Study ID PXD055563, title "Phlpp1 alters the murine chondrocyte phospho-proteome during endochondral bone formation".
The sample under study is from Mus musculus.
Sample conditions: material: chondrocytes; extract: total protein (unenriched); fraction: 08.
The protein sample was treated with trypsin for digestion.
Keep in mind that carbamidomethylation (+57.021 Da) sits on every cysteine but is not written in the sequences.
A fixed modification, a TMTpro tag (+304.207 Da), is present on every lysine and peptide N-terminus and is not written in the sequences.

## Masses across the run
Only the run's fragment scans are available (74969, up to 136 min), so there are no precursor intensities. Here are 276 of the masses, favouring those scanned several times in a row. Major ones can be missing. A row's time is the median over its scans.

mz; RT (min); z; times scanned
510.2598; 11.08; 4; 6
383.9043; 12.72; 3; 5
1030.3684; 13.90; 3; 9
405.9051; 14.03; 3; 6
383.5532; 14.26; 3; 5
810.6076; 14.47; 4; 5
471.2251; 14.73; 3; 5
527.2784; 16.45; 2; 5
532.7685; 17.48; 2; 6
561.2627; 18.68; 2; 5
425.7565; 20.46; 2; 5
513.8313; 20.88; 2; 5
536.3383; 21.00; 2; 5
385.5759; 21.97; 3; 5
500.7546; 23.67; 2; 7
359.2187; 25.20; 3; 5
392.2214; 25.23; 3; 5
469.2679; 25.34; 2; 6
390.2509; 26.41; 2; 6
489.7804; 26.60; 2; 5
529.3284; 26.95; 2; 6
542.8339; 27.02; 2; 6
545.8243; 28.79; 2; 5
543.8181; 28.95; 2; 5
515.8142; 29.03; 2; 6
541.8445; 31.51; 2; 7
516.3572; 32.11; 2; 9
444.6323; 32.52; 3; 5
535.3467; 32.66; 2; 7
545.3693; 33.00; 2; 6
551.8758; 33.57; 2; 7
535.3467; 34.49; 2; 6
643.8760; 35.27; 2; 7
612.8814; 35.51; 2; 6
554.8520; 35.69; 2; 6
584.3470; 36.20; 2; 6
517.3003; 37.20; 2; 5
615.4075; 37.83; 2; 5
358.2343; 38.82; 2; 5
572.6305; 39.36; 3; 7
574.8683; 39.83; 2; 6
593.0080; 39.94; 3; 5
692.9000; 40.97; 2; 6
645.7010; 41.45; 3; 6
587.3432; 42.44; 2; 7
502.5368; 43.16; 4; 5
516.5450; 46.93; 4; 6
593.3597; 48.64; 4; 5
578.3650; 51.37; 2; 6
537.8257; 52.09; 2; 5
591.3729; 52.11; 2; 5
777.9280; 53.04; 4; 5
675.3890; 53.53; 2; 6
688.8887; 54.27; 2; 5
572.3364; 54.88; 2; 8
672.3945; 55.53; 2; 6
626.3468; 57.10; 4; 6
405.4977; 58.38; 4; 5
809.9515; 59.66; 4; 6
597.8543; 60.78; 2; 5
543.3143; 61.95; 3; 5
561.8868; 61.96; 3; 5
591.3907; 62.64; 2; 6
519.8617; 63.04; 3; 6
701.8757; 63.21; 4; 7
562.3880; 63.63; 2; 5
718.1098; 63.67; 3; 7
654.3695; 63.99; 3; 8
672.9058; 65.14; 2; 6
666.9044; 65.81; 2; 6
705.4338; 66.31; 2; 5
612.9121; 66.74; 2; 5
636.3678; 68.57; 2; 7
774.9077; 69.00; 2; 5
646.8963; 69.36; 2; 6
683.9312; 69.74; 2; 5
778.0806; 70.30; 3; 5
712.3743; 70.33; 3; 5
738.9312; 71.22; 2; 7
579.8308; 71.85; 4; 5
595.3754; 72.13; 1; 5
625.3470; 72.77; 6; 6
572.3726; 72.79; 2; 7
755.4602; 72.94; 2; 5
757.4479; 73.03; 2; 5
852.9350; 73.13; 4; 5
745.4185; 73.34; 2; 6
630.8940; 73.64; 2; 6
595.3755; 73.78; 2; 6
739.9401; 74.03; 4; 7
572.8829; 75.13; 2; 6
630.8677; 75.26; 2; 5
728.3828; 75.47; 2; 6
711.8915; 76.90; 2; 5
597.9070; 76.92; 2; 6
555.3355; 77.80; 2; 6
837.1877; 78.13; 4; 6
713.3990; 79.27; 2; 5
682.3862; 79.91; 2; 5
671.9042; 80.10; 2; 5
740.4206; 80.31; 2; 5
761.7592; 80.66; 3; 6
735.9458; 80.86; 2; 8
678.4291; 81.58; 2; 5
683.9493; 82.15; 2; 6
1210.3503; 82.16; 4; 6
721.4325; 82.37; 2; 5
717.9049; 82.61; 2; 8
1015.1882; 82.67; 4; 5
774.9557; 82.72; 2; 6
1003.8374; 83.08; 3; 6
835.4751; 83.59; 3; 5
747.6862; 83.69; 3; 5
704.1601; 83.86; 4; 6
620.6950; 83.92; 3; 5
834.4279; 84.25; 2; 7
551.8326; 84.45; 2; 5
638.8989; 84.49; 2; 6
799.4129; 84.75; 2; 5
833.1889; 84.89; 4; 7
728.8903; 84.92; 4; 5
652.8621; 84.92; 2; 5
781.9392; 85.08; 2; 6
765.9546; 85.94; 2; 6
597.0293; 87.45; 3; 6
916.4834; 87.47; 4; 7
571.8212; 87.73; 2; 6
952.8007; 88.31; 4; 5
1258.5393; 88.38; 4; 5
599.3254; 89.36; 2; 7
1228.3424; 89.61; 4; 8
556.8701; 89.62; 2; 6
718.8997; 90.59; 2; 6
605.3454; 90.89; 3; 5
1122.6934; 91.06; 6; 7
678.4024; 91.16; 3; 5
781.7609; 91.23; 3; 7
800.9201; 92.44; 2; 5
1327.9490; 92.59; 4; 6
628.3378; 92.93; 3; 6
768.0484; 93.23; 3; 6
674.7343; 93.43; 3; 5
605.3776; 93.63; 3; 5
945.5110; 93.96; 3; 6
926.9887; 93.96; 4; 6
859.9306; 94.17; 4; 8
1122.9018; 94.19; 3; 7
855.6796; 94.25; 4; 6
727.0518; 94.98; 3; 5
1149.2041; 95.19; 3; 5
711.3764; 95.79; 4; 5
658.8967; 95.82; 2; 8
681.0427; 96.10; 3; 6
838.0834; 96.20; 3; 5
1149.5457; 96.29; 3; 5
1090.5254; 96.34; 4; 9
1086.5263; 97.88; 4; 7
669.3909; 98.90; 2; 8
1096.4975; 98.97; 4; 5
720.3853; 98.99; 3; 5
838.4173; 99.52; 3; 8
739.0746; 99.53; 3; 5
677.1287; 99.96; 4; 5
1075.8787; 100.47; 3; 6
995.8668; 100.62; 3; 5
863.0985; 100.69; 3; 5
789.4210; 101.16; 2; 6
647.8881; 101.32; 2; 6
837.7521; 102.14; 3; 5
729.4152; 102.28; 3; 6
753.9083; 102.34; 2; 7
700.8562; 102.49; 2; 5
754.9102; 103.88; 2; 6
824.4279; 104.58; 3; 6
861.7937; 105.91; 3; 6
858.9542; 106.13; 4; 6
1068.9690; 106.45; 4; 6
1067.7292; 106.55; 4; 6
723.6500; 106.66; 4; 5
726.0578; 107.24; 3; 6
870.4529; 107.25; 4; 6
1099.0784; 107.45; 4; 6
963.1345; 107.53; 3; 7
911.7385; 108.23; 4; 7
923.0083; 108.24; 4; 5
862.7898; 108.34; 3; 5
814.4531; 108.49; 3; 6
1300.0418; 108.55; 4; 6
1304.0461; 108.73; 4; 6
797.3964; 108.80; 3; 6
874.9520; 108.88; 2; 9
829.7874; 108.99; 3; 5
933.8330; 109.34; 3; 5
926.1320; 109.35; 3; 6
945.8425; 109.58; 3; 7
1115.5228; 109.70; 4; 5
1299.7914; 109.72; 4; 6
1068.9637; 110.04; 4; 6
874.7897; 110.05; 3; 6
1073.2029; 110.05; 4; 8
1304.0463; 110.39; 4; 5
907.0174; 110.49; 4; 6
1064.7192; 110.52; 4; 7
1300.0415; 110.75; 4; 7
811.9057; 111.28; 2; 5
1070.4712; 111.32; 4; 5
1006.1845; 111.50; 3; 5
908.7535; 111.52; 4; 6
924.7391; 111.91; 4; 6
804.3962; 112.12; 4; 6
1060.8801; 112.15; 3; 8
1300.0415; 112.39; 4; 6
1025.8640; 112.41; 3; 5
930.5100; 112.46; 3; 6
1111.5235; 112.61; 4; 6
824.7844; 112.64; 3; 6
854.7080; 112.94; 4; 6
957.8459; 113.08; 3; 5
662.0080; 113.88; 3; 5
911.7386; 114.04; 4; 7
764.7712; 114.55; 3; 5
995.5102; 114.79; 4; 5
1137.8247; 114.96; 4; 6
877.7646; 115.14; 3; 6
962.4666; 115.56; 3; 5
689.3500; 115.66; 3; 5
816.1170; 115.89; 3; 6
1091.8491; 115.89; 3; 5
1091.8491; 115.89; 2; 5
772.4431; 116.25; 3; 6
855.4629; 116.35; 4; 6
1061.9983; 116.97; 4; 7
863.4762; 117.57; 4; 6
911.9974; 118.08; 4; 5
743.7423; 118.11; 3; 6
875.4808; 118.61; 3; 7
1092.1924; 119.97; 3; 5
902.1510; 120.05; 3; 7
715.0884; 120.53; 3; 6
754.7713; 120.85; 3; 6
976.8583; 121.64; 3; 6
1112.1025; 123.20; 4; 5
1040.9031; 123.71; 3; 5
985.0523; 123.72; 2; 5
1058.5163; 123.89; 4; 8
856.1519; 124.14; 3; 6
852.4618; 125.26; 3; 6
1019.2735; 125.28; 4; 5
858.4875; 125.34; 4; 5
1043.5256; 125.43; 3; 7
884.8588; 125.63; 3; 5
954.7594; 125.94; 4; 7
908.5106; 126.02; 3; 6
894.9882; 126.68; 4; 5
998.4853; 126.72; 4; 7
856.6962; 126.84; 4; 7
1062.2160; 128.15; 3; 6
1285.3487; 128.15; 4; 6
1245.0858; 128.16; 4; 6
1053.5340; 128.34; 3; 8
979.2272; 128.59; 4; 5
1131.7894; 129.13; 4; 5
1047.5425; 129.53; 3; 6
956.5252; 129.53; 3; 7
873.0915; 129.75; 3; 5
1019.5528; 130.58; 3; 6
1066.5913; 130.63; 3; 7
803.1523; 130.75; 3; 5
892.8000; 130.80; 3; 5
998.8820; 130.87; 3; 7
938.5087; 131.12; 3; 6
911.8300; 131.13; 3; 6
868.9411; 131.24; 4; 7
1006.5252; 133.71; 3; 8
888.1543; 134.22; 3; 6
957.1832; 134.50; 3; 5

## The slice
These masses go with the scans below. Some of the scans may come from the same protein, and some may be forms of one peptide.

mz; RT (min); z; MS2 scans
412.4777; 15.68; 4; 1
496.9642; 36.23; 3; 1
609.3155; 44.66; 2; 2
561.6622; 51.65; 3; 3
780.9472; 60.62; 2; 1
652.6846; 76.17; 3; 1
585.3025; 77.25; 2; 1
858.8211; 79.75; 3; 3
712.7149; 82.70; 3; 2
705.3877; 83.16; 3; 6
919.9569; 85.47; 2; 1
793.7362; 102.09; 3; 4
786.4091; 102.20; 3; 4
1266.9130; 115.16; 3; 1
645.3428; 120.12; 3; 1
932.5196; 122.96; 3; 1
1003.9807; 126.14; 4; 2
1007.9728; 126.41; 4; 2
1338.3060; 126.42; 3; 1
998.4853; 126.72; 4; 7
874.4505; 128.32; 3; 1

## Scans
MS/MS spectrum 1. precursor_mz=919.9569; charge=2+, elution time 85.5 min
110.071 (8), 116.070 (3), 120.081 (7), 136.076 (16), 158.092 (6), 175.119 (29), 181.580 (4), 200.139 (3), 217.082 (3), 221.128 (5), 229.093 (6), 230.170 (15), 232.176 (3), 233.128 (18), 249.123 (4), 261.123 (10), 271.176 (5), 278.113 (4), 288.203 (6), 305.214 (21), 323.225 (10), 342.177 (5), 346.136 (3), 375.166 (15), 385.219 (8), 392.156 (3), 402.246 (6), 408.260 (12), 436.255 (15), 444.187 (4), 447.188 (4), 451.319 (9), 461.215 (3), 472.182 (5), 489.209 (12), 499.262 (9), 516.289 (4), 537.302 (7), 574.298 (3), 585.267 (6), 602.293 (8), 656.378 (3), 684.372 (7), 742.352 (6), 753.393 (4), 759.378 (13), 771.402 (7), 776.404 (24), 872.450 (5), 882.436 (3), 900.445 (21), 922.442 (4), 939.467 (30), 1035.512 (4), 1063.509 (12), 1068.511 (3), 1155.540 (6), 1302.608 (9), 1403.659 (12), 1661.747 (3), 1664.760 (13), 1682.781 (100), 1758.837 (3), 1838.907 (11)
Peak identities: {"y1+": 175.119, "y2+": 288.203, "y3+": 402.246, "y4+": 516.289, "y6+": 776.404, "y7+": 939.467, "y8+": 1068.511, "y9+": 1155.540, "y10+": 1302.608, "y11+": 1403.659, "b1+": 436.255, "b2+": 537.302, "b3+": 684.372, "b4+": 771.402, "b5+": 900.445, "b6+": 1063.509, "y1-NH3+": 158.092, "y2-NH3+": 271.176, "y3-NH3+": 385.219, "y4-NH3+": 499.262, "y6-NH3+": 759.378, "y7-NH3+": 922.442, "b4-H2O+": 753.393, "b5-H2O+": 882.436, "a1+": 408.260, "a3+": 656.378, "a5+": 872.450, "a6+": 1035.512, "precursor+": 1838.907, "int. SE": 217.082, "int. TF-CO": 221.128, "int. NN": 229.093, "int. YP-CO": 233.128, "int. TF": 249.123, "int. YP": 261.123, "int. YN": 278.113, "int. NNL": 342.177, "int. PYN": 375.166, "int. YNN": 392.156, "int. PYNN": 489.209, "int. PYNNL": 602.293, "imm(F)": 120.081, "imm(Y)": 136.076, "cleaved tag": 305.214}
Interpretation: MTFSEYPYNNLR (firm, 99%)

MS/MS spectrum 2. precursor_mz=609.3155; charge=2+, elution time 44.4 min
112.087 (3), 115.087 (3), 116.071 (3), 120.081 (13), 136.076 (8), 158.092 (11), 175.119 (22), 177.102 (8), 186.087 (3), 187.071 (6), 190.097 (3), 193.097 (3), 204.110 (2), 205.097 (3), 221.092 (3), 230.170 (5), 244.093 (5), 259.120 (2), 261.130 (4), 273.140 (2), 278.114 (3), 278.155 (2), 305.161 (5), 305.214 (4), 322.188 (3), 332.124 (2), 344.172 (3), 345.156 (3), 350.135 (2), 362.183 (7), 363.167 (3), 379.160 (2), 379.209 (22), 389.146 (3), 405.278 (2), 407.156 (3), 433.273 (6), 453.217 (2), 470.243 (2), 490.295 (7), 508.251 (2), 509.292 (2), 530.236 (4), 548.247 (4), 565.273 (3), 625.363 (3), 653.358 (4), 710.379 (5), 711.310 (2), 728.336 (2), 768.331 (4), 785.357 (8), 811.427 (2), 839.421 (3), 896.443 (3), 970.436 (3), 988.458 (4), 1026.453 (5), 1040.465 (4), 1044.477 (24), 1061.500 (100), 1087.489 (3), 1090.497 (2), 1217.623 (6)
Peak identities: {"y1+": 175.119, "y2+": 322.188, "y3+": 379.209, "y4+": 508.251, "y5+": 565.273, "y6+": 728.336, "y7+": 785.357, "b1+": 433.273, "b2+": 490.295, "b3+": 653.358, "b4+": 710.379, "b5+": 839.421, "b6+": 896.443, "y1-NH3+": 158.092, "y2-NH3+": 305.161, "y3-NH3+": 362.183, "y5-NH3+": 548.247, "y6-NH3+": 711.310, "y7-NH3+": 768.331, "a1+": 405.278, "a3+": 625.363, "a5+": 811.427, "precursor+": 1217.623, "int. GEG": 244.093, "int. GYG": 278.114, "int. YGE-H2O": 332.124, "int. YGE": 350.135, "int. GYGE": 407.156, "imm(R-NH3)": 112.087, "imm(F)": 120.081, "imm(Y)": 136.076, "cleaved tag": 305.214}
Interpretation: QGYGEGFR (firm, 99%)

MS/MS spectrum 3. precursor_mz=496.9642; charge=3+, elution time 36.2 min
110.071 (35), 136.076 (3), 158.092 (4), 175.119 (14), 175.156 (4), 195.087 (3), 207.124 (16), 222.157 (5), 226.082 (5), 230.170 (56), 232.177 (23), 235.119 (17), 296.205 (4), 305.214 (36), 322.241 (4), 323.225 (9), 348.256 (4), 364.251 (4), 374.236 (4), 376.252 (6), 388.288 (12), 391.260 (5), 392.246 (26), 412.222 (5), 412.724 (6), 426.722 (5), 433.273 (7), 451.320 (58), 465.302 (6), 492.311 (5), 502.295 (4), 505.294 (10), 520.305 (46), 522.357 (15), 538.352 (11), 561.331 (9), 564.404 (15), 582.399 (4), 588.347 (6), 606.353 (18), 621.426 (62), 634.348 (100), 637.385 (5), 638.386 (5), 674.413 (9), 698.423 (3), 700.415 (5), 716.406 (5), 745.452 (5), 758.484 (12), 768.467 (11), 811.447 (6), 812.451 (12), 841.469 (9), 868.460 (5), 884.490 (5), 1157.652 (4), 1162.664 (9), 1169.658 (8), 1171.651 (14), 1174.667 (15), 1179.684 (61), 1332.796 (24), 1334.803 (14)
Peak identities: {"y1+": 451.320, "y2+": 564.404, "y3+": 621.426, "y4+": 758.484, "b1+": 392.246, "b2+": 520.305, "b3+": 634.348, "b5+": 868.460, "b2-H2O+": 502.295, "a1+": 364.251, "a2+": 492.311, "a3+": 606.353, "int. HG": 195.087, "int. PH-CO": 207.124, "int. PH": 235.119, "imm(H)": 110.071, "cleaved tag": 305.214}
Interpretation: SQNPHGLK (firm, 99%)

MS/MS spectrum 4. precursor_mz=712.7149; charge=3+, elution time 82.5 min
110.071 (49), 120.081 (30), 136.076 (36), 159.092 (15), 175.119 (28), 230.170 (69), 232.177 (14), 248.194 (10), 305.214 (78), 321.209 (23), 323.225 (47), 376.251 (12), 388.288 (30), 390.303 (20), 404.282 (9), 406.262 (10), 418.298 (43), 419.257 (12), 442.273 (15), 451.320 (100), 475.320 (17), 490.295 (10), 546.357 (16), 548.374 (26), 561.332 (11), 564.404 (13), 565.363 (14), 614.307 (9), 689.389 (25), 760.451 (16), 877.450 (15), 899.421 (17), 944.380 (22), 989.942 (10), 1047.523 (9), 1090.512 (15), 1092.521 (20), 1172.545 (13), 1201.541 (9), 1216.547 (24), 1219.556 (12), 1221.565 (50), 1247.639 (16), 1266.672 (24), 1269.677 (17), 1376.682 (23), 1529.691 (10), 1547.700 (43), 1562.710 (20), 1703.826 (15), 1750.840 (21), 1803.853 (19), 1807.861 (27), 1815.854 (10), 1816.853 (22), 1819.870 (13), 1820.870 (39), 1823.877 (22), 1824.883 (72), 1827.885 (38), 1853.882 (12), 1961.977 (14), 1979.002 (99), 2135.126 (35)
Peak identities: {"y1+": 451.320, "y6+": 1047.523, "y8+": 1247.639, "y9+": 1376.682, "b1+": 418.298, "b2+": 475.320, "b3+": 546.357, "b5+": 760.451, "a1+": 390.303, "cleaved tag": 305.214}
Interpretation: LGAVDESLSEETQK and a sodium ion in place of a proton (+21.982 Da), position not fixed by the fragments (good, 90%)

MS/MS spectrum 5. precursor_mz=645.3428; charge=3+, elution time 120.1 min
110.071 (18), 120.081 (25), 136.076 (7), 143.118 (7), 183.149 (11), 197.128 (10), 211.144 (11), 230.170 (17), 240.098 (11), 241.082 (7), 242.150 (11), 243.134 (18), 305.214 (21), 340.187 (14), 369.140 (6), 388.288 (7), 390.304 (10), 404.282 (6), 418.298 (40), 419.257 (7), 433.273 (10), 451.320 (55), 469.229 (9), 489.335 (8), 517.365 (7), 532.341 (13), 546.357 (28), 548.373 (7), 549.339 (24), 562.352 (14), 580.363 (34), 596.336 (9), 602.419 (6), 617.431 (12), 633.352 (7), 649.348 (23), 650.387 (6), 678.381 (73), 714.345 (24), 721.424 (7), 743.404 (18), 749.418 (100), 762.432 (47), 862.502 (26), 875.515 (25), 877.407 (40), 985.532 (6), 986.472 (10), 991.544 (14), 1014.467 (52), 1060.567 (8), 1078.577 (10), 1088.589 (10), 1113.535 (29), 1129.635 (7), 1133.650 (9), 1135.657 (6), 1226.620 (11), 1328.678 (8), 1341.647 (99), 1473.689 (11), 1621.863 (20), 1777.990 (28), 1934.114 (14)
Peak identities: {"b1+": 418.298, "b2+": 549.339, "b3+": 678.381, "b4+": 749.418, "b5+": 862.502, "b6+": 991.544, "b7+": 1078.577, "y2-H2O+": 242.150, "y2-NH3+": 243.134, "b7-H2O+": 1060.567, "a1+": 390.304, "a3+": 650.387, "a4+": 721.424, "int. PLE": 340.187, "int. PLEE": 469.229, "cleaved tag": 305.214}
Interpretation: LMEALESPLEEQQI (good, 90%)

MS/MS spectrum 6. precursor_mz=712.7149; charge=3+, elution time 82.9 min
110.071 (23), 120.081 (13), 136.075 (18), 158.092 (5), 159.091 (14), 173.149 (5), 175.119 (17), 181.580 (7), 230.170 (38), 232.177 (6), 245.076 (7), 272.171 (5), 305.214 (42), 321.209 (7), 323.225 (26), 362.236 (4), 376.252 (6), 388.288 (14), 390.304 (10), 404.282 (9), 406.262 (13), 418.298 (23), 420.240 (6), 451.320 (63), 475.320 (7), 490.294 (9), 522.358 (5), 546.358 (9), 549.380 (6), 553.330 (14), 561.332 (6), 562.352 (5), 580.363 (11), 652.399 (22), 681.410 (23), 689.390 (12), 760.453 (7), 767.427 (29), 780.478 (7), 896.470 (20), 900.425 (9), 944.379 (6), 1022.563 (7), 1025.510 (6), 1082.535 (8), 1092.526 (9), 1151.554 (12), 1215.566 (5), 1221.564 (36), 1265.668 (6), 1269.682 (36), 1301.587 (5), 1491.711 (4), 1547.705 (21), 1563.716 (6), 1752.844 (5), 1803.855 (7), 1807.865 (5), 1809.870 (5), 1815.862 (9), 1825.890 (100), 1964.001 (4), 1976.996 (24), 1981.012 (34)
Peak identities: {"y1+": 451.320, "y2+": 580.363, "y3+": 681.410, "y4+": 780.478, "b1+": 406.262, "b2+": 553.330, "b3+": 652.399, "b4+": 767.427, "b5+": 896.470, "b6+": 1025.510, "b7+": 1082.535, "y2-H2O+": 562.352, "imm(F)": 120.081, "cleaved tag": 305.214}
Interpretation: TFVDEEGCIVTEK as its M+1 isotope (good, 90%)

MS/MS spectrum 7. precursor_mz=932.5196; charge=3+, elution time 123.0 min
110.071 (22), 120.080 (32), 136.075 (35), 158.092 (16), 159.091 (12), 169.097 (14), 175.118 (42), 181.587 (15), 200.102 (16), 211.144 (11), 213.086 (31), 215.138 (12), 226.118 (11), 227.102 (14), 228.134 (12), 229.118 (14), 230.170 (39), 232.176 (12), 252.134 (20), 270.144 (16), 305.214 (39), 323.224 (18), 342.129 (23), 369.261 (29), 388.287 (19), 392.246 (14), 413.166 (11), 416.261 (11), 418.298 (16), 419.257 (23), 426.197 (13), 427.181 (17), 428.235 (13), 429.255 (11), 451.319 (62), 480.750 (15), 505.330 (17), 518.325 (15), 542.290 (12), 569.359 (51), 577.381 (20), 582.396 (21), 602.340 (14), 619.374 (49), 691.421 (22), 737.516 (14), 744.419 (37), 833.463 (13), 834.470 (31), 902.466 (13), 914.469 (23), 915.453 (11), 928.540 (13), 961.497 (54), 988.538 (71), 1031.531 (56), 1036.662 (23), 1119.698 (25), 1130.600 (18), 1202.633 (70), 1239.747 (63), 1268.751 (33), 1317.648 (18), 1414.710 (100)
Peak identities: {"y1+": 175.118, "y4+": 416.261, "y5+": 602.340, "y8+": 988.538, "y10+": 1202.633, "y11+": 1317.648, "y12+": 1414.710, "b1+": 737.516, "b1++": 369.261, "b4+": 1036.662, "b5++": 569.359, "b6+": 1268.751, "b7++": 691.421, "y1-NH3+": 158.092, "b5-H2O+": 1119.698, "int. PDVD": 427.181, "imm(W)": 159.091, "cleaved tag": 305.214}
Interpretation: KPTTTMIPDVDCLLWAIGR (firm, 99%)

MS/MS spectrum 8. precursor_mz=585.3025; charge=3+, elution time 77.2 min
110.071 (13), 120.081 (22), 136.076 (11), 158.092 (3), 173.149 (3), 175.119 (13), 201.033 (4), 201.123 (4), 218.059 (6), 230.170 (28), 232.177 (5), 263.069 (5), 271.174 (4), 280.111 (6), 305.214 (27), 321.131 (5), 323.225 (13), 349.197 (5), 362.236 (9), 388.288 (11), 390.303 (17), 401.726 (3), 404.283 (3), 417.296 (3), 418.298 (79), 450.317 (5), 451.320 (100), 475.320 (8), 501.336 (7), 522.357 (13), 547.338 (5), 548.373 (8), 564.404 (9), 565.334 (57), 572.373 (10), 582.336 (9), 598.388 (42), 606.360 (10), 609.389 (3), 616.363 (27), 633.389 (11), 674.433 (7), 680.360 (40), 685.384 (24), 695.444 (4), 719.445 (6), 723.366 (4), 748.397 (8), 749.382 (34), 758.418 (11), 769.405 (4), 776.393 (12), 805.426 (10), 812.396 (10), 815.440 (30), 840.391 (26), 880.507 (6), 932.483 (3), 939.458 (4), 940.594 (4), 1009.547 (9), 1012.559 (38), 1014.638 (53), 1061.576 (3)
Peak identities: {"y1+": 451.320, "y2+": 598.388, "y3+": 758.418, "y4+": 815.440, "b1+": 418.298, "b2+": 565.334, "b3+": 680.360, "b4+": 840.391, "b5+": 939.458, "b2-CH4SO+": 501.336, "b3-CH4SO+": 616.363, "b4-CH4SO+": 776.393, "b6-CH4SO+": 932.483, "a1+": 390.303, "a4+": 812.396, "int. GC": 218.059, "int. M[Oxidation]D": 263.069, "imm(F)": 120.081, "cleaved tag": 305.214}
Interpretation: IM[Oxidation]DCVGCFK (firm, 99%)

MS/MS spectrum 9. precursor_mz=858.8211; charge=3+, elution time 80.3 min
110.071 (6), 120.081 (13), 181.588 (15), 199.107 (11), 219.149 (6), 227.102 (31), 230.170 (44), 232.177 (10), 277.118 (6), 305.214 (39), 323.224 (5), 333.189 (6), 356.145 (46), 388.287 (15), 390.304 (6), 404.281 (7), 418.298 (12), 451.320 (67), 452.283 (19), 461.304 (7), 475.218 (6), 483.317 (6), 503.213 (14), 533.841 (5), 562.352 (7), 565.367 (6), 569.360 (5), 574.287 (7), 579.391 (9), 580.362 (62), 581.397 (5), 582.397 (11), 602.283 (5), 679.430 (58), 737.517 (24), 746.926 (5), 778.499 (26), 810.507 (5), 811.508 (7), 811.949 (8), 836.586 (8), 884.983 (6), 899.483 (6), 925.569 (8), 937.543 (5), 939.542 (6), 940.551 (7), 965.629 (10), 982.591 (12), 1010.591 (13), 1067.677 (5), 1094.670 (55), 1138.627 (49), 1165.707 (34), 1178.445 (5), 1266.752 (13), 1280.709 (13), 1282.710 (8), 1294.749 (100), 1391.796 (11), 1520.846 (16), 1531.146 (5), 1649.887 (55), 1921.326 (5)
Peak identities: {"y1+": 451.320, "y2+": 580.362, "y3+": 679.430, "y4+": 778.499, "y5+": 925.569, "y8+": 1280.709, "b1+": 737.517, "b2+": 836.586, "b3+": 965.629, "b3++": 483.317, "b4+": 1094.670, "b5+": 1165.707, "b6+": 1294.749, "b7+": 1391.796, "b8+": 1520.846, "b9+": 1649.887, "y2-H2O+": 562.352, "a6+": 1266.752, "int. EP-CO": 199.107, "int. EP": 227.102, "int. EF": 277.118, "int. EPE": 356.145, "int. PEEF": 503.213, "int. PEEFV": 602.283, "imm(F)": 120.081, "cleaved tag": 305.214}
Interpretation: KVEEAEPEEFVVEK (firm, 99%)

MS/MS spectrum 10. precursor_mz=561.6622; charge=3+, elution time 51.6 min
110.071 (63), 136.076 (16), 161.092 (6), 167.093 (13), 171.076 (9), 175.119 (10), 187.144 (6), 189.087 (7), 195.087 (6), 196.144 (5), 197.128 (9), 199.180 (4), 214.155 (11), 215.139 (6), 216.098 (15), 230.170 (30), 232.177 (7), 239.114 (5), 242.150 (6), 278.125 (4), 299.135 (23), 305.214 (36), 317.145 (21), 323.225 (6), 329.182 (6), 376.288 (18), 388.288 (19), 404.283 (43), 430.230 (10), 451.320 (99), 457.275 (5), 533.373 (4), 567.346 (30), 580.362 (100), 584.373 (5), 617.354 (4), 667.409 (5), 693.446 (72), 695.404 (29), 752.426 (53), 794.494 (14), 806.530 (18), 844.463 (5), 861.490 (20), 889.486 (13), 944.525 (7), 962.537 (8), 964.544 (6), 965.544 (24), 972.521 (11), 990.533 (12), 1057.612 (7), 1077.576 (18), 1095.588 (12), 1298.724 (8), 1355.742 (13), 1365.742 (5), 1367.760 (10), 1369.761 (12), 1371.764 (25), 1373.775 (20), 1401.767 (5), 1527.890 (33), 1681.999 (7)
Peak identities: {"y1+": 451.320, "y2+": 580.362, "y3+": 693.446, "y4+": 794.494, "b1+": 404.283, "b2+": 567.346, "b3+": 695.404, "b4+": 752.426, "b5+": 889.486, "b6+": 990.533, "y5-H2O++": 457.275, "b6-H2O+": 972.521, "a1+": 376.288, "a3+": 667.409, "a5+": 861.490, "a6+": 962.537, "int. GH-CO": 167.093, "int. TL-CO": 187.144, "int. GH": 195.087, "int. TL-H2O": 197.128, "int. TL": 215.139, "int. HT": 239.114, "imm(H)": 110.071, "imm(Y)": 136.076, "cleaved tag": 305.214}
Interpretation: VYQGHTLEK (firm, 99%)

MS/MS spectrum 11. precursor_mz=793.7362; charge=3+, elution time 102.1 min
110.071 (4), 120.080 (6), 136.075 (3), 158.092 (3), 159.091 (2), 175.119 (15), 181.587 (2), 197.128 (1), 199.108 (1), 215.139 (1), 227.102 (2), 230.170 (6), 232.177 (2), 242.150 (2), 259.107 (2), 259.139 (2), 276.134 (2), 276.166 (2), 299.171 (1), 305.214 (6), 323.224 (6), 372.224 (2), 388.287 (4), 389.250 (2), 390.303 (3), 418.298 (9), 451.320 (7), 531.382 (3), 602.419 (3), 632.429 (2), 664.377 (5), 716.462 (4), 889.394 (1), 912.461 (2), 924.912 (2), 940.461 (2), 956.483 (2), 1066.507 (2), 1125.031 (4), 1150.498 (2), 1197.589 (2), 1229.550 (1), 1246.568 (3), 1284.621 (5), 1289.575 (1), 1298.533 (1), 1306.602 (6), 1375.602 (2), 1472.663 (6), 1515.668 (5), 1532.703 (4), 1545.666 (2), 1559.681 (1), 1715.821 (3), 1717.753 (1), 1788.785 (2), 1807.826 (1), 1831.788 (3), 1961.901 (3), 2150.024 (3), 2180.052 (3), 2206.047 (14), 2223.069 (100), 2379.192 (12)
Peak identities: {"y1+": 175.119, "y2+": 276.166, "y3+": 389.250, "y5+": 664.377, "y7+": 956.483, "y10+": 1197.589, "y11+": 1284.621, "y13+": 1532.703, "y15++": 889.394, "y16++": 924.912, "y17+": 1961.901, "b1+": 418.298, "b2+": 531.382, "b3+": 602.419, "b4+": 716.462, "b13+": 1715.821, "y1-NH3+": 158.092, "y2-NH3+": 259.139, "y3-NH3+": 372.224, "y13-NH3+": 1515.668, "y16-NH3+": 1831.788, "a1+": 390.303, "precursor+": 2379.192, "int. IAN": 299.171, "imm(F)": 120.080, "imm(Y)": 136.075, "cleaved tag": 305.214}
Interpretation: LIANMPESGPSYEFQLTR, carrying a sodium ion in place of a proton (+21.982 Da) at an undetermined site (good, 90%)

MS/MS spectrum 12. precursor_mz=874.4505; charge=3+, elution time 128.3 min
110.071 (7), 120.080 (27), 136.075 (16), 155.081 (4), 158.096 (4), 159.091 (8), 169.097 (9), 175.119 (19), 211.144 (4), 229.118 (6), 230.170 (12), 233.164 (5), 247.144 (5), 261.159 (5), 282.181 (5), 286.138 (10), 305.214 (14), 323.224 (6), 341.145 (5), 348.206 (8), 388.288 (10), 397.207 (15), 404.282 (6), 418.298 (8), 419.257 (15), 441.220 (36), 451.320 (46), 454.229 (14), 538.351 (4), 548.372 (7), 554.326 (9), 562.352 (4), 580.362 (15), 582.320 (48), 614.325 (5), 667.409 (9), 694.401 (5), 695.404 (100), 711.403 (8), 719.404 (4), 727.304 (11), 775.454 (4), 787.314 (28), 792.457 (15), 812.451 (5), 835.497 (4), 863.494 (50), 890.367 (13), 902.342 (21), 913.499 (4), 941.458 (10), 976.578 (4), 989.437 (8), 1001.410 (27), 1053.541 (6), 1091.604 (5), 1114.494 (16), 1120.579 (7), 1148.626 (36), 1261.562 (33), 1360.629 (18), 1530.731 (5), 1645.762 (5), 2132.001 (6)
Peak identities: {"y1+": 175.119, "y3+": 441.220, "y6+": 787.314, "y7+": 902.342, "y8+": 1001.410, "y9+": 1114.494, "y10+": 1261.562, "y11+": 1360.629, "y13+": 1530.731, "y14+": 1645.762, "b1+": 419.257, "b2+": 582.320, "b3+": 695.404, "b4+": 792.457, "b5+": 863.494, "b6+": 976.578, "b7+": 1091.604, "b8+": 1148.626, "a2+": 554.326, "a3+": 667.409, "a5+": 835.497, "int. PA": 169.097, "int. LP": 211.144, "int. IN[Deamidated]": 229.118, "int. FL-CO": 233.164, "int. VF": 247.144, "int. FL": 261.159, "int. LPA": 282.181, "int. IN[Deamidated]G": 286.138, "int. PAIN[Deamidated]": 397.207, "int. PAIN[Deamidated]G": 454.229, "imm(H)": 110.071, "imm(F)": 120.080, "imm(Y)": 136.075, "cleaved tag": 305.214}
Interpretation: NYLPAIN[Deamidated]GIVFLVDCADHER (firm, 99%)

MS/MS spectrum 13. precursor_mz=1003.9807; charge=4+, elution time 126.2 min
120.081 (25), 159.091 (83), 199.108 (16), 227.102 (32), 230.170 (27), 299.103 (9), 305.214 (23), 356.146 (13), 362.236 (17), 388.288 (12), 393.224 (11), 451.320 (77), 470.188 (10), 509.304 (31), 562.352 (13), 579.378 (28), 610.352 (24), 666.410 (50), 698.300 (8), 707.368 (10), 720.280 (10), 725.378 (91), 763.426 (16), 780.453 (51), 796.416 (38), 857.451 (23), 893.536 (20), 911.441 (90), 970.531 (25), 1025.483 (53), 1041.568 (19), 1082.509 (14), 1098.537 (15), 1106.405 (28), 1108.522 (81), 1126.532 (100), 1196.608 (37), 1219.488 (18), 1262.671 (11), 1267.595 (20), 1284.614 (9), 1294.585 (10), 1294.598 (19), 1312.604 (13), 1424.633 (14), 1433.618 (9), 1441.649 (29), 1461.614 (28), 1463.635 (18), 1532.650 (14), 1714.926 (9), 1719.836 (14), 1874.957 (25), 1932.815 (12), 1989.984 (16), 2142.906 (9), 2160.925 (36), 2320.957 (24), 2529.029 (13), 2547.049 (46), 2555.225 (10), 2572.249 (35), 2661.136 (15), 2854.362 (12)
Peak identities: {"y1+": 451.320, "y2+": 579.378, "y3+": 666.410, "y4+": 780.453, "y5+": 893.536, "y8+": 1262.671, "y12+": 1714.926, "y13+": 1874.957, "y14+": 1989.984, "y19+": 2572.249, "b1+": 362.236, "b2+": 509.304, "b3+": 610.352, "b4+": 725.378, "b5+": 796.416, "b6+": 911.441, "b7+": 1025.483, "b8+": 1126.532, "b9+": 1312.604, "b10+": 1441.649, "y2-NH3+": 562.352, "y4-NH3+": 763.426, "y19-NH3+": 2555.225, "b4-H2O+": 707.368, "b8-H2O+": 1108.522, "b9-H2O+": 1294.598, "b10-NH3+": 1424.633, "a8+": 1098.537, "a9+": 1284.614, "int. EP-CO": 199.108, "int. EP": 227.102, "int. EPE": 356.146, "int. PEEN": 470.188, "int. PEENLD": 698.300, "imm(F)": 120.081, "imm(W)": 159.091, "cleaved tag": 305.214}
Interpretation: GFTDADNTWEPEENLDCPELIEAFLNSQK, carrying a sodium ion in place of a proton (+21.982 Da) at an undetermined site (good, 90%)

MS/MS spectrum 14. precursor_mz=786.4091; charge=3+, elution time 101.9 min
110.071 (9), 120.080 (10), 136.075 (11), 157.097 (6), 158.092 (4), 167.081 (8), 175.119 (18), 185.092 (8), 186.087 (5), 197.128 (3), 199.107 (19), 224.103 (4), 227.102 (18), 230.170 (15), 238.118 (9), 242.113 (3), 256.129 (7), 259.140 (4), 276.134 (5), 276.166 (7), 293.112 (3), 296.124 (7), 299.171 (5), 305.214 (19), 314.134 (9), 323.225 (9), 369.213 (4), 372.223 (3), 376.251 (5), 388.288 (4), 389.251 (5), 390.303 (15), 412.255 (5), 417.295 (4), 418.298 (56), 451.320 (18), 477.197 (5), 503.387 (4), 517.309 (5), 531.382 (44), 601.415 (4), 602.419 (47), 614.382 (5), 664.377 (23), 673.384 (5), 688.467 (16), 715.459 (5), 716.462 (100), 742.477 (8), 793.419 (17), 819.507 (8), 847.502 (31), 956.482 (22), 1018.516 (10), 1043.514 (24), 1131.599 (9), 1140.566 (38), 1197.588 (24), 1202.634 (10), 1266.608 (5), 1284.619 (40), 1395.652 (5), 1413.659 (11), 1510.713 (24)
Relative to scan 11, this peptide measures about 21.98 Da lighter. Shared peaks include scan 11's b4+, y1+, y2+, y3+, y5+, y7+, y10+ and y11+. Moved by the same mass: scan 11's y13+ to 1510.713.
Peak identities: {"y1+": 175.119, "y2+": 276.166, "y3+": 389.251, "y4+": 517.309, "y5+": 664.377, "y6+": 793.419, "y7+": 956.482, "y8+": 1043.514, "y9+": 1140.566, "y10+": 1197.588, "y11+": 1284.619, "y12+": 1413.659, "y13+": 1510.713, "b1+": 418.298, "b2+": 531.382, "b3+": 602.419, "b4+": 716.462, "b5+": 847.502, "y1-NH3+": 158.092, "y2-NH3+": 259.140, "y3-NH3+": 372.223, "y11-H2O+": 1266.608, "y12-H2O+": 1395.652, "a1+": 390.303, "a2+": 503.387, "a4+": 688.467, "a5+": 819.507, "int. PS-CO": 157.097, "int. PS-H2O": 167.081, "int. PS": 185.092, "int. AN": 186.087, "int. PE-CO": 199.107, "int. SGP-H2O": 224.103, "int. PE": 227.102, "int. SGP": 242.113, "int. FQ": 276.134, "int. YE": 293.112, "int. PES-H2O": 296.124, "int. IAN": 299.171, "int. PES": 314.134, "int. PSYE": 477.197, "imm(F)": 120.080, "imm(Y)": 136.075, "cleaved tag": 305.214}
Interpretation: LIANMPESGPSYEFQLTR (firm, 99%)

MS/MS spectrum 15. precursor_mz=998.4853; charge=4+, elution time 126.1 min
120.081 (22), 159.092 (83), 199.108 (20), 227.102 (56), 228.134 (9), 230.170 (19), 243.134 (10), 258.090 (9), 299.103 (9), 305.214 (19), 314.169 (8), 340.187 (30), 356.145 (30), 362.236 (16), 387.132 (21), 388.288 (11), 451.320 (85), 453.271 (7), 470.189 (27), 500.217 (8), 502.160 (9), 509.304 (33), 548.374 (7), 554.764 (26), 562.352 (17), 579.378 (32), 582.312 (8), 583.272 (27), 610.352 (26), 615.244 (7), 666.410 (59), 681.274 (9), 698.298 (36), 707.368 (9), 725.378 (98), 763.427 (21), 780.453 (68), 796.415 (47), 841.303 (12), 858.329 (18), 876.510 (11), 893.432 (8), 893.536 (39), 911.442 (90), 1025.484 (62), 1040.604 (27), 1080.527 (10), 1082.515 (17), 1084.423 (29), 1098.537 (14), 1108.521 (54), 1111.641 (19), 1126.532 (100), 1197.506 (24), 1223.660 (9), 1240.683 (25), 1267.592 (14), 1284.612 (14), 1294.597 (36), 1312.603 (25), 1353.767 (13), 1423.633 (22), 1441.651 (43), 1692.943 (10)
Compared with scan 13, this peptide measures about 21.98 Da lighter. Recurring here: that scan's b8+, b9+, b10+, y1+, y2+, y3+, y4+ and y5+. Shifted by that mass: that scan's y8+ to 1240.683, y12+ to 1692.943.
Peak identities: {"y1+": 451.320, "y2+": 579.378, "y3+": 666.410, "y4+": 780.453, "y5+": 893.536, "y6+": 1040.604, "y7+": 1111.641, "y8+": 1240.683, "y9+": 1353.767, "y12+": 1692.943, "b1+": 362.236, "b2+": 509.304, "b3+": 610.352, "b4+": 725.378, "b5+": 796.415, "b6+": 911.442, "b7+": 1025.484, "b8+": 1126.532, "b9+": 1312.603, "b10+": 1441.651, "y2-NH3+": 562.352, "y4-NH3+": 763.427, "y5-NH3+": 876.510, "y8-NH3+": 1223.660, "b4-H2O+": 707.368, "b6-H2O+": 893.432, "b8-H2O+": 1108.521, "b9-H2O+": 1294.597, "b10-H2O+": 1423.633, "a8+": 1098.537, "a9+": 1284.612, "int. EP-CO": 199.108, "int. EP": 227.102, "int. NL": 228.134, "int. EL": 243.134, "int. CP": 258.090, "int. IEA": 314.169, "int. PEL": 340.187, "int. EPE": 356.145, "int. CPE": 387.132, "int. PELI": 453.271, "int. PEEN": 470.189, "int. CPEL": 500.217, "int. DCPE": 502.160, "int. PELIE": 582.312, "int. PEENL": 583.272, "int. PEENLD": 698.298, "imm(F)": 120.081, "imm(W)": 159.092, "cleaved tag": 305.214}
Interpretation: GFTDADNTWEPEENLDCPELIEAFLNSQK (firm, 99%)

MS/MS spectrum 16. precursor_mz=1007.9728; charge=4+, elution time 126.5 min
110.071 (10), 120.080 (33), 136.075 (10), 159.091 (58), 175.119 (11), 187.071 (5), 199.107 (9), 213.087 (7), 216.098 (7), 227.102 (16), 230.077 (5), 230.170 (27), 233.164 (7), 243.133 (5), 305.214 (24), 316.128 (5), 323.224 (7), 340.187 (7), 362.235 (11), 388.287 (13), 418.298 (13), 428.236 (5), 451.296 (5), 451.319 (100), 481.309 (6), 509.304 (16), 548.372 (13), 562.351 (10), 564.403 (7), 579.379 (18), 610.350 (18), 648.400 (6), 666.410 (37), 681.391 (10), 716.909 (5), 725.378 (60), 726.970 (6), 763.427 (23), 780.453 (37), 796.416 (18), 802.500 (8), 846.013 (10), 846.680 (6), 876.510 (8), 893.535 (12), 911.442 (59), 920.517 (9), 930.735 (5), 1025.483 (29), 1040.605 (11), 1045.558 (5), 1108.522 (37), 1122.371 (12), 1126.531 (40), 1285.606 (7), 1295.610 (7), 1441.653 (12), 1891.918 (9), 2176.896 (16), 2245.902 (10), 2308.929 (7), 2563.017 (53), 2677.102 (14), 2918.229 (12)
Relative to scan 15, this peptide measures about 37.95 Da heavier. The peaks in common include scan 15's b8+, b10+, y1+, y2+, y3+, y4+, y5+ and y6+.
Peak identities: {"y1+": 451.319, "y2+": 579.379, "y3+": 666.410, "y4+": 780.453, "y5+": 893.535, "y6+": 1040.605, "b1+": 362.235, "b2+": 509.304, "b3+": 610.350, "b4+": 725.378, "b5+": 796.416, "b6+": 911.442, "b7+": 1025.483, "b8+": 1126.531, "b10+": 1441.653, "b16+": 2176.896, "b19+": 2563.017, "b22+": 2918.229, "y2-NH3+": 562.351, "y3-H2O+": 648.400, "y4-NH3+": 763.427, "y5-NH3+": 876.510, "y19-H2O++": 1285.606, "b8-H2O+": 1108.522, "a2+": 481.309, "int. DA": 187.071, "int. EP-CO": 199.107, "int. NT": 216.098, "int. EP": 227.102, "int. DN": 230.077, "int. EL": 243.133, "int. WE": 316.128, "int. PEL": 340.187, "imm(F)": 120.080, "imm(W)": 159.091, "cleaved tag": 305.214}
Interpretation: GFTDADNTWEPEENLDCPELIEAFLNSQK and a calcium ion in place of two protons (+37.947 Da), position not fixed by the fragments (good, 90%)

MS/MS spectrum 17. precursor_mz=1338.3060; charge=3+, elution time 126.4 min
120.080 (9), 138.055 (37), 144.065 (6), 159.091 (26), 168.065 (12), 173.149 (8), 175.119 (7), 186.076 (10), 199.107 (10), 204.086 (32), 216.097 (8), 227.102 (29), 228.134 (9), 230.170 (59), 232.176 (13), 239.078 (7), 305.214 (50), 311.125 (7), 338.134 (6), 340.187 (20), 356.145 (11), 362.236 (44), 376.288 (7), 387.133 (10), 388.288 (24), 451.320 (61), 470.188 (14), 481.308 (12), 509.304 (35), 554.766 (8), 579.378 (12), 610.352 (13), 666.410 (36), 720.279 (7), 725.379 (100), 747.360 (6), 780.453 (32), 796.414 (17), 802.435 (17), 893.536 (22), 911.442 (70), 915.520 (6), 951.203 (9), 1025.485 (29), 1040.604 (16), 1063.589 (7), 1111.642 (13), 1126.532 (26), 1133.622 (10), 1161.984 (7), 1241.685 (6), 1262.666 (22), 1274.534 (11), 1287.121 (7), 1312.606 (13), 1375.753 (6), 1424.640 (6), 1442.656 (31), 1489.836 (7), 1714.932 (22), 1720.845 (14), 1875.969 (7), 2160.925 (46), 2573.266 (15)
Same neutral mass as scan 13, in a different charge state and at about the same time. Recurring here: scan 13's b9+, y1+, y2+, y3+, y4+, y5+, y8+ and y12+.
Peak identities: {"y1+": 451.320, "y2+": 579.378, "y3+": 666.410, "y4+": 780.453, "y5+": 893.536, "y6+": 1040.604, "y7+": 1111.642, "y8+": 1262.666, "y9+": 1375.753, "y12+": 1714.932, "b1+": 362.236, "b2+": 509.304, "b3+": 610.352, "b4+": 725.379, "b5+": 796.414, "b6+": 911.442, "b7+": 1025.485, "b8+": 1126.532, "b9+": 1312.606, "b10-NH3+": 1424.640, "a2+": 481.308, "int. EP-CO": 199.107, "int. NT": 216.097, "int. EP": 227.102, "int. NL": 228.134, "int. EPE-H2O": 338.134, "int. PEL": 340.187, "int. EPE": 356.145, "int. CPE": 387.133, "int. PEEN": 470.188, "imm(F)": 120.080, "imm(W)": 159.091, "cleaved tag": 305.214}
Interpretation: GFTDADNTWEPEENLDCPELIEAFLNSQK plus a sodium ion in place of a proton (+21.982 Da), site not determined (good, 90%)

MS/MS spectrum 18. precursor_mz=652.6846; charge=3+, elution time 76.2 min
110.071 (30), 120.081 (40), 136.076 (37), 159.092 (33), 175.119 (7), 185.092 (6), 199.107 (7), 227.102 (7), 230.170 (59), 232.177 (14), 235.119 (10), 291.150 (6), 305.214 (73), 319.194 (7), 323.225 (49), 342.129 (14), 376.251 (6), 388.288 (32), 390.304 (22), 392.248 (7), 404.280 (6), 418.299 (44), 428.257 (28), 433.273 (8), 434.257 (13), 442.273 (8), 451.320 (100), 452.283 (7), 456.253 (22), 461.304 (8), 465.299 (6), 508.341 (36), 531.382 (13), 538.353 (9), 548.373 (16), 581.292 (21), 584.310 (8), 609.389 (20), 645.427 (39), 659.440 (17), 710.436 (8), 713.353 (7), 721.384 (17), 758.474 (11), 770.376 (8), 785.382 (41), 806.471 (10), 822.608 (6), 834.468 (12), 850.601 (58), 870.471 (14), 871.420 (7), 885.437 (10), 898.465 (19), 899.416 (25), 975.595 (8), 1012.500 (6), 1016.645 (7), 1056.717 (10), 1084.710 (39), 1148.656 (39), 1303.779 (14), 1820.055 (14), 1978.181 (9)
Peak identities: {"y1+": 451.320, "y2+": 508.341, "y3+": 609.389, "y4+": 710.436, "b1+": 434.257, "b2+": 581.292, "b4+": 785.382, "b5+": 898.465, "b4-CH4SO+": 721.384, "b5-CH4SO+": 834.468, "a5+": 870.471, "imm(F)": 120.081, "imm(Y)": 136.076, "cleaved tag": 305.214}
Interpretation: EM[Oxidation]FGLYGQTTGK (firm, 99%)

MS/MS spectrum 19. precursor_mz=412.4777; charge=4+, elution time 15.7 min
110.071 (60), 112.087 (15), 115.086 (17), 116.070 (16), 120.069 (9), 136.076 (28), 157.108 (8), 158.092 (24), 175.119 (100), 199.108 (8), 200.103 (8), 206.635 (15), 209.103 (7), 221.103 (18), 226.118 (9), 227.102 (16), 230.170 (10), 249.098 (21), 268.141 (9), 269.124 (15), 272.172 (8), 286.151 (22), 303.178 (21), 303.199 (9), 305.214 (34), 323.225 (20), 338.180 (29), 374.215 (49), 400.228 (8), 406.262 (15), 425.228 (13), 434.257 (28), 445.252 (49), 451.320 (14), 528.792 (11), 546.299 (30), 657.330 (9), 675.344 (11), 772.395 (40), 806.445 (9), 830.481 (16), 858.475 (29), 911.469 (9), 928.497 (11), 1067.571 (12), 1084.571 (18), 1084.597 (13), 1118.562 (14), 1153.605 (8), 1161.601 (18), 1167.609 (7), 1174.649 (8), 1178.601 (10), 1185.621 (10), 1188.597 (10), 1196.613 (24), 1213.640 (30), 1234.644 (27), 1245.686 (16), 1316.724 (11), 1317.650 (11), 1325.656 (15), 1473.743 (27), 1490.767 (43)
Peak identities: {"y1+": 175.119, "y2+": 303.178, "y3+": 374.215, "y4+": 445.252, "y5+": 546.299, "y6+": 675.344, "y7+": 772.395, "y8+": 928.497, "y9+": 1084.597, "y10+": 1213.640, "b1+": 434.257, "b8+++": 425.228, "y1-H2O+": 157.108, "y1-NH3+": 158.092, "y2-NH3+": 286.151, "y6-H2O+": 657.330, "y8-NH3+": 911.469, "y9-NH3+": 1067.571, "y10-NH3+": 1196.613, "b4-NH3+": 858.475, "b6-NH3+": 1084.571, "b7-NH3+": 1185.621, "a1+": 406.262, "int. PE-CO": 199.108, "int. AQ": 200.103, "int. PE": 227.102, "imm(R-NH3)": 112.087, "cleaved tag": 305.214}
Interpretation: EERRPETAAQR (firm, 99%)

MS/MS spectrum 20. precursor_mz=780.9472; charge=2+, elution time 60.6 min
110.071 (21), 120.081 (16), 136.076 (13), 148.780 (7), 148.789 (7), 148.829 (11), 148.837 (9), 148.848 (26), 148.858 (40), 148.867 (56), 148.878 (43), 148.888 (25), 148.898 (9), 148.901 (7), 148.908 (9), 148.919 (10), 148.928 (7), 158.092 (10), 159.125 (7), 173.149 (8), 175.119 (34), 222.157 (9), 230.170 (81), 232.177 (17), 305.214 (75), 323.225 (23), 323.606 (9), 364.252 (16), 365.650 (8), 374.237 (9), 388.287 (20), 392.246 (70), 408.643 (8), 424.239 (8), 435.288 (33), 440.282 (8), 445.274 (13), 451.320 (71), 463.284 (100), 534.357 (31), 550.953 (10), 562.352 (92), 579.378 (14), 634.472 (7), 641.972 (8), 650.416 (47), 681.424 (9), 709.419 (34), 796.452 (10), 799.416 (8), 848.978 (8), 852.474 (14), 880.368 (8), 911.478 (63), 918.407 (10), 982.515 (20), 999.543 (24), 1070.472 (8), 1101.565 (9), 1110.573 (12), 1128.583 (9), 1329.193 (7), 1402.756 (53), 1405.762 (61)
Peak identities: {"y1+": 451.320, "y2+": 579.378, "y3+": 650.416, "y5+": 852.474, "y6+": 999.543, "b1+": 392.246, "b2+": 463.284, "b3+": 562.352, "b4+": 709.419, "b5+": 796.452, "b6+": 911.478, "b7+": 982.515, "b8+": 1110.573, "b2-H2O+": 445.274, "a1+": 364.252, "a2+": 435.288, "a3+": 534.357, "a4+": 681.424, "imm(F)": 120.081, "cleaved tag": 305.214}
Interpretation: SAVFSDAQK (firm, 99%)

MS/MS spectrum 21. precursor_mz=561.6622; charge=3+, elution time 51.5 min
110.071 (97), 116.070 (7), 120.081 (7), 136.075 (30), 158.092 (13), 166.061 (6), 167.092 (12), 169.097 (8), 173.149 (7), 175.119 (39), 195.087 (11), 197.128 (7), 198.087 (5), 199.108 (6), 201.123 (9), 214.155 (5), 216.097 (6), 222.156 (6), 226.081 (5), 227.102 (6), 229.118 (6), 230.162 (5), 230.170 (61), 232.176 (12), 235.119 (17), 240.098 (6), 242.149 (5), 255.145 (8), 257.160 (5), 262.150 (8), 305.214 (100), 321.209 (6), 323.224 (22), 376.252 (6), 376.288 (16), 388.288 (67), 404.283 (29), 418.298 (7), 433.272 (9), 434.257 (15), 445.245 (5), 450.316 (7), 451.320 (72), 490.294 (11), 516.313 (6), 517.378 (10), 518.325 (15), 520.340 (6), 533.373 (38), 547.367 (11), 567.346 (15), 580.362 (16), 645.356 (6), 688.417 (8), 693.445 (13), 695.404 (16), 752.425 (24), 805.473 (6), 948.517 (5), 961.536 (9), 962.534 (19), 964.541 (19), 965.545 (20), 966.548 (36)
The same precursor as scan 10 and at about the same time. Shared peaks include that scan's b1+, b2+, b3+, b4+, y1+, y2+ and y3+.
Peak identities: {"y1+": 451.320, "y2+": 580.362, "y3+": 693.445, "b1+": 404.283, "b2+": 567.346, "b3+": 695.404, "b4+": 752.425, "b5++": 445.245, "a1+": 376.288, "imm(H)": 110.071, "imm(Y)": 136.075, "cleaved tag": 305.214}
Interpretation: VYQGHTLEK (firm, 99%)

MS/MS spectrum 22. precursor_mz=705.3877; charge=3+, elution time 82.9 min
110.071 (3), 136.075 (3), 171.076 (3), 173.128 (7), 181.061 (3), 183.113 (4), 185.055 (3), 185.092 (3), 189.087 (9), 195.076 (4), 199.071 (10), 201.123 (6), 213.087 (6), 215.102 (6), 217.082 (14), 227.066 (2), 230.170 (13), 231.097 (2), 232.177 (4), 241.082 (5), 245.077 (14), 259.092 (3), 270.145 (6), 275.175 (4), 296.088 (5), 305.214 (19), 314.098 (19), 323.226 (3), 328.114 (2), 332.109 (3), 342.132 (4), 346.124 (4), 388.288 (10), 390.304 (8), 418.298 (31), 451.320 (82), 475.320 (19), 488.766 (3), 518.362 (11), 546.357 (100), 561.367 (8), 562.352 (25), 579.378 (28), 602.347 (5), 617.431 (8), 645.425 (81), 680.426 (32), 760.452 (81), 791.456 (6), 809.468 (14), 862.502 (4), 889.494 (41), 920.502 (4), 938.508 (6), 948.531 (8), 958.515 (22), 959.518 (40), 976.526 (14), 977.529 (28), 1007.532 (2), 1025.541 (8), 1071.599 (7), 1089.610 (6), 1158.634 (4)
Relative to scan 4, the neutral mass is about 21.98 Da lighter. The peaks in common include scan 4's b1+, b2+, b3+, b5+ and y1+. Moved by the same mass: that scan's y6+ to 1025.541.
Peak identities: {"y1+": 451.320, "y2+": 579.378, "y3+": 680.426, "y4+": 809.468, "y5+": 938.508, "y6+": 1025.541, "b1+": 418.298, "b2+": 475.320, "b3+": 546.357, "b4+": 645.425, "b5+": 760.452, "b6+": 889.494, "b7+": 976.526, "b8+": 1089.610, "y2-H2O+": 561.367, "y2-NH3+": 562.352, "y4-H2O+": 791.456, "y5-H2O+": 920.502, "y6-H2O+": 1007.532, "b7-H2O+": 958.515, "b8-H2O+": 1071.599, "b9-H2O+": 1158.634, "a1+": 390.304, "a3+": 518.362, "a4+": 617.431, "a7+": 948.531, "int. SL-CO": 173.128, "int. SL-H2O": 183.113, "int. ES-CO": 189.087, "int. ES-H2O": 199.071, "int. SL": 201.123, "int. ET-H2O": 213.087, "int. VD": 215.102, "int. ES": 217.082, "int. DE-H2O": 227.066, "int. ET": 231.097, "int. EE-H2O": 241.082, "int. DE": 245.077, "int. EE": 259.092, "int. DES-H2O": 314.098, "int. SEE-H2O": 328.114, "int. DES": 332.109, "int. SEE": 346.124, "cleaved tag": 305.214}
Interpretation: LGAVDESLSEETQK (firm, 99%)

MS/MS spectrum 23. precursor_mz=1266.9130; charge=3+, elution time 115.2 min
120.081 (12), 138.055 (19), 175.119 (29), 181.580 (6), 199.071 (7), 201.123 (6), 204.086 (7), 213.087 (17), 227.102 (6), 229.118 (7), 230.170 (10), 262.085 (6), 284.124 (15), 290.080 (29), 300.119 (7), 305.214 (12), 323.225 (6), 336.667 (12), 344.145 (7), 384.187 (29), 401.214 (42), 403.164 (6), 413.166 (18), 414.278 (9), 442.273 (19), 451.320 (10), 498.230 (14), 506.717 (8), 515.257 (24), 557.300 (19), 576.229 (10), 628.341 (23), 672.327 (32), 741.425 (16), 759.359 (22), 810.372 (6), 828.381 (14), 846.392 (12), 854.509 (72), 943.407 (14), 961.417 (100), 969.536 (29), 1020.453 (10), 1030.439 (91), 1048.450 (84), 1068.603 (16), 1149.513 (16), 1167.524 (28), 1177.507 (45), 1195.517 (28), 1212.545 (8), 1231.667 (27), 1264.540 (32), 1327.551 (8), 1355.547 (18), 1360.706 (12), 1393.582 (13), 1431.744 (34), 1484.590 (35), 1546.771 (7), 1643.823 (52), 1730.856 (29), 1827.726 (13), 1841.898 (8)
Peak identities: {"y1+": 175.119, "y3+": 401.214, "y4+": 515.257, "y5+": 628.341, "y6+": 741.425, "y7+": 854.509, "y8+": 969.536, "y9+": 1068.603, "y10+": 1231.667, "y11+": 1360.706, "y12+": 1431.744, "y13+": 1546.771, "y14+": 1643.823, "y15+": 1730.856, "b1+": 442.273, "b2+": 557.300, "b3+": 672.327, "b3++": 336.667, "b4+": 759.359, "b5+": 846.392, "b6+": 961.417, "b7+": 1048.450, "b8+": 1195.517, "b9+": 1355.547, "b10+": 1484.590, "b13+": 1827.726, "y3-NH3+": 384.187, "y4-NH3+": 498.230, "y16-NH3+": 1841.898, "b5-H2O+": 828.381, "b6-H2O+": 943.407, "b7-H2O+": 1030.439, "b8-H2O+": 1177.507, "a1+": 414.278, "a7+": 1020.453, "a8+": 1167.524, "a9+": 1327.551, "int. ID-CO": 201.123, "int. PD": 213.087, "int. PE": 227.102, "int. ID": 229.118, "int. CE-CO": 262.085, "int. PDA": 284.124, "int. CE": 290.080, "int. SPD": 300.119, "int. IDD": 344.145, "int. CEI": 403.164, "int. PDAE": 413.166, "int. PDAEY": 576.229, "imm(F)": 120.081, "cleaved tag": 305.214}
Interpretation: HDDSSDSFCEIDDIQSPDAEYVDLLLNPER (firm, 99%)

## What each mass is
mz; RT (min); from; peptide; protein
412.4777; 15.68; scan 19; EERRPETAAQR; Ero1a
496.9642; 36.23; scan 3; SQNPHGLK; Cul1
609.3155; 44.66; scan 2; QGYGEGFR; Sar1b (or a close relative)
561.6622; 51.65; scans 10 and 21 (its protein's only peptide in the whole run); VYQGHTLEK; Mgat4a (rests on one peptide)
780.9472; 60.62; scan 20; SAVFSDAQK; Champ1
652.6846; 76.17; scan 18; EM[Oxidation]FGLYGQTTGK; Sar1b
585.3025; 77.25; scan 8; IM[Oxidation]DCVGCFK; Ero1a
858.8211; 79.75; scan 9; KVEEAEPEEFVVEK; Cbx3
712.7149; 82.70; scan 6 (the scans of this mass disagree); TFVDEEGCIVTEK as its M+1 isotope; -
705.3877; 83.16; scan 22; LGAVDESLSEETQK; Ero1a
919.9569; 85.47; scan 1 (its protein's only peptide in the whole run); MTFSEYPYNNLR; Cdk11b (rests on one peptide)
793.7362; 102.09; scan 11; LIANMPESGPSYEFQLTR with a sodium ion in place of a proton (+21.982 Da); the site is not settled; Ero1a
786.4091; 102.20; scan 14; LIANMPESGPSYEFQLTR; Ero1a
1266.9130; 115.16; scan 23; HDDSSDSFCEIDDIQSPDAEYVDLLLNPER; Ero1a
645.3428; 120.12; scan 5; LMEALESPLEEQQI; Champ1
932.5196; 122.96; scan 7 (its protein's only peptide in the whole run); KPTTTMIPDVDCLLWAIGR; Gsr (rests on one peptide)
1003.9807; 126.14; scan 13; GFTDADNTWEPEENLDCPELIEAFLNSQK, carrying a sodium ion in place of a proton (+21.982 Da) at an undetermined site; Cbx3
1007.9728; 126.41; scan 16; GFTDADNTWEPEENLDCPELIEAFLNSQK with a calcium ion in place of two protons (+37.947 Da); the site is not settled; Cbx3
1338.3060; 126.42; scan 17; GFTDADNTWEPEENLDCPELIEAFLNSQK + a sodium ion in place of a proton (+21.982 Da) (site open); Cbx3
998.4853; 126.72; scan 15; GFTDADNTWEPEENLDCPELIEAFLNSQK; Cbx3
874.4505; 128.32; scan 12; NYLPAIN[Deamidated]GIVFLVDCADHER; Sar1b

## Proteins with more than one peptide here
- Scans 2, 12 and 18: 3 peptides of Small COPII coat GTPase SAR1B (Sar1b, Q9CQC9). These scans cover residues 88-107, 149-160 and 184-191 of its 198 residues. 1 of the peptides could also come from a close relative.
- Scans 4, 8, 11, 14, 19, 22 and 23: 5 peptides of ERO1-like protein alpha (Ero1a, Q8R180). These scans cover residues 24-34, 136-149, 157-186, 384-392 and 416-433 of its 464 residues.
- Scans 5 and 20: 2 peptides of Chromosome alignment-maintaining phosphoprotein 1 (Champ1, Q8K327). These scans cover residues 556-564 and 789-802 of its 802 residues.
- Scans 9, 13, 15, 16 and 17: 2 peptides of Cbx3 protein (Cbx3, Q9DCC5). These scans cover residues 21-34 and 53-81 of its 183 residues.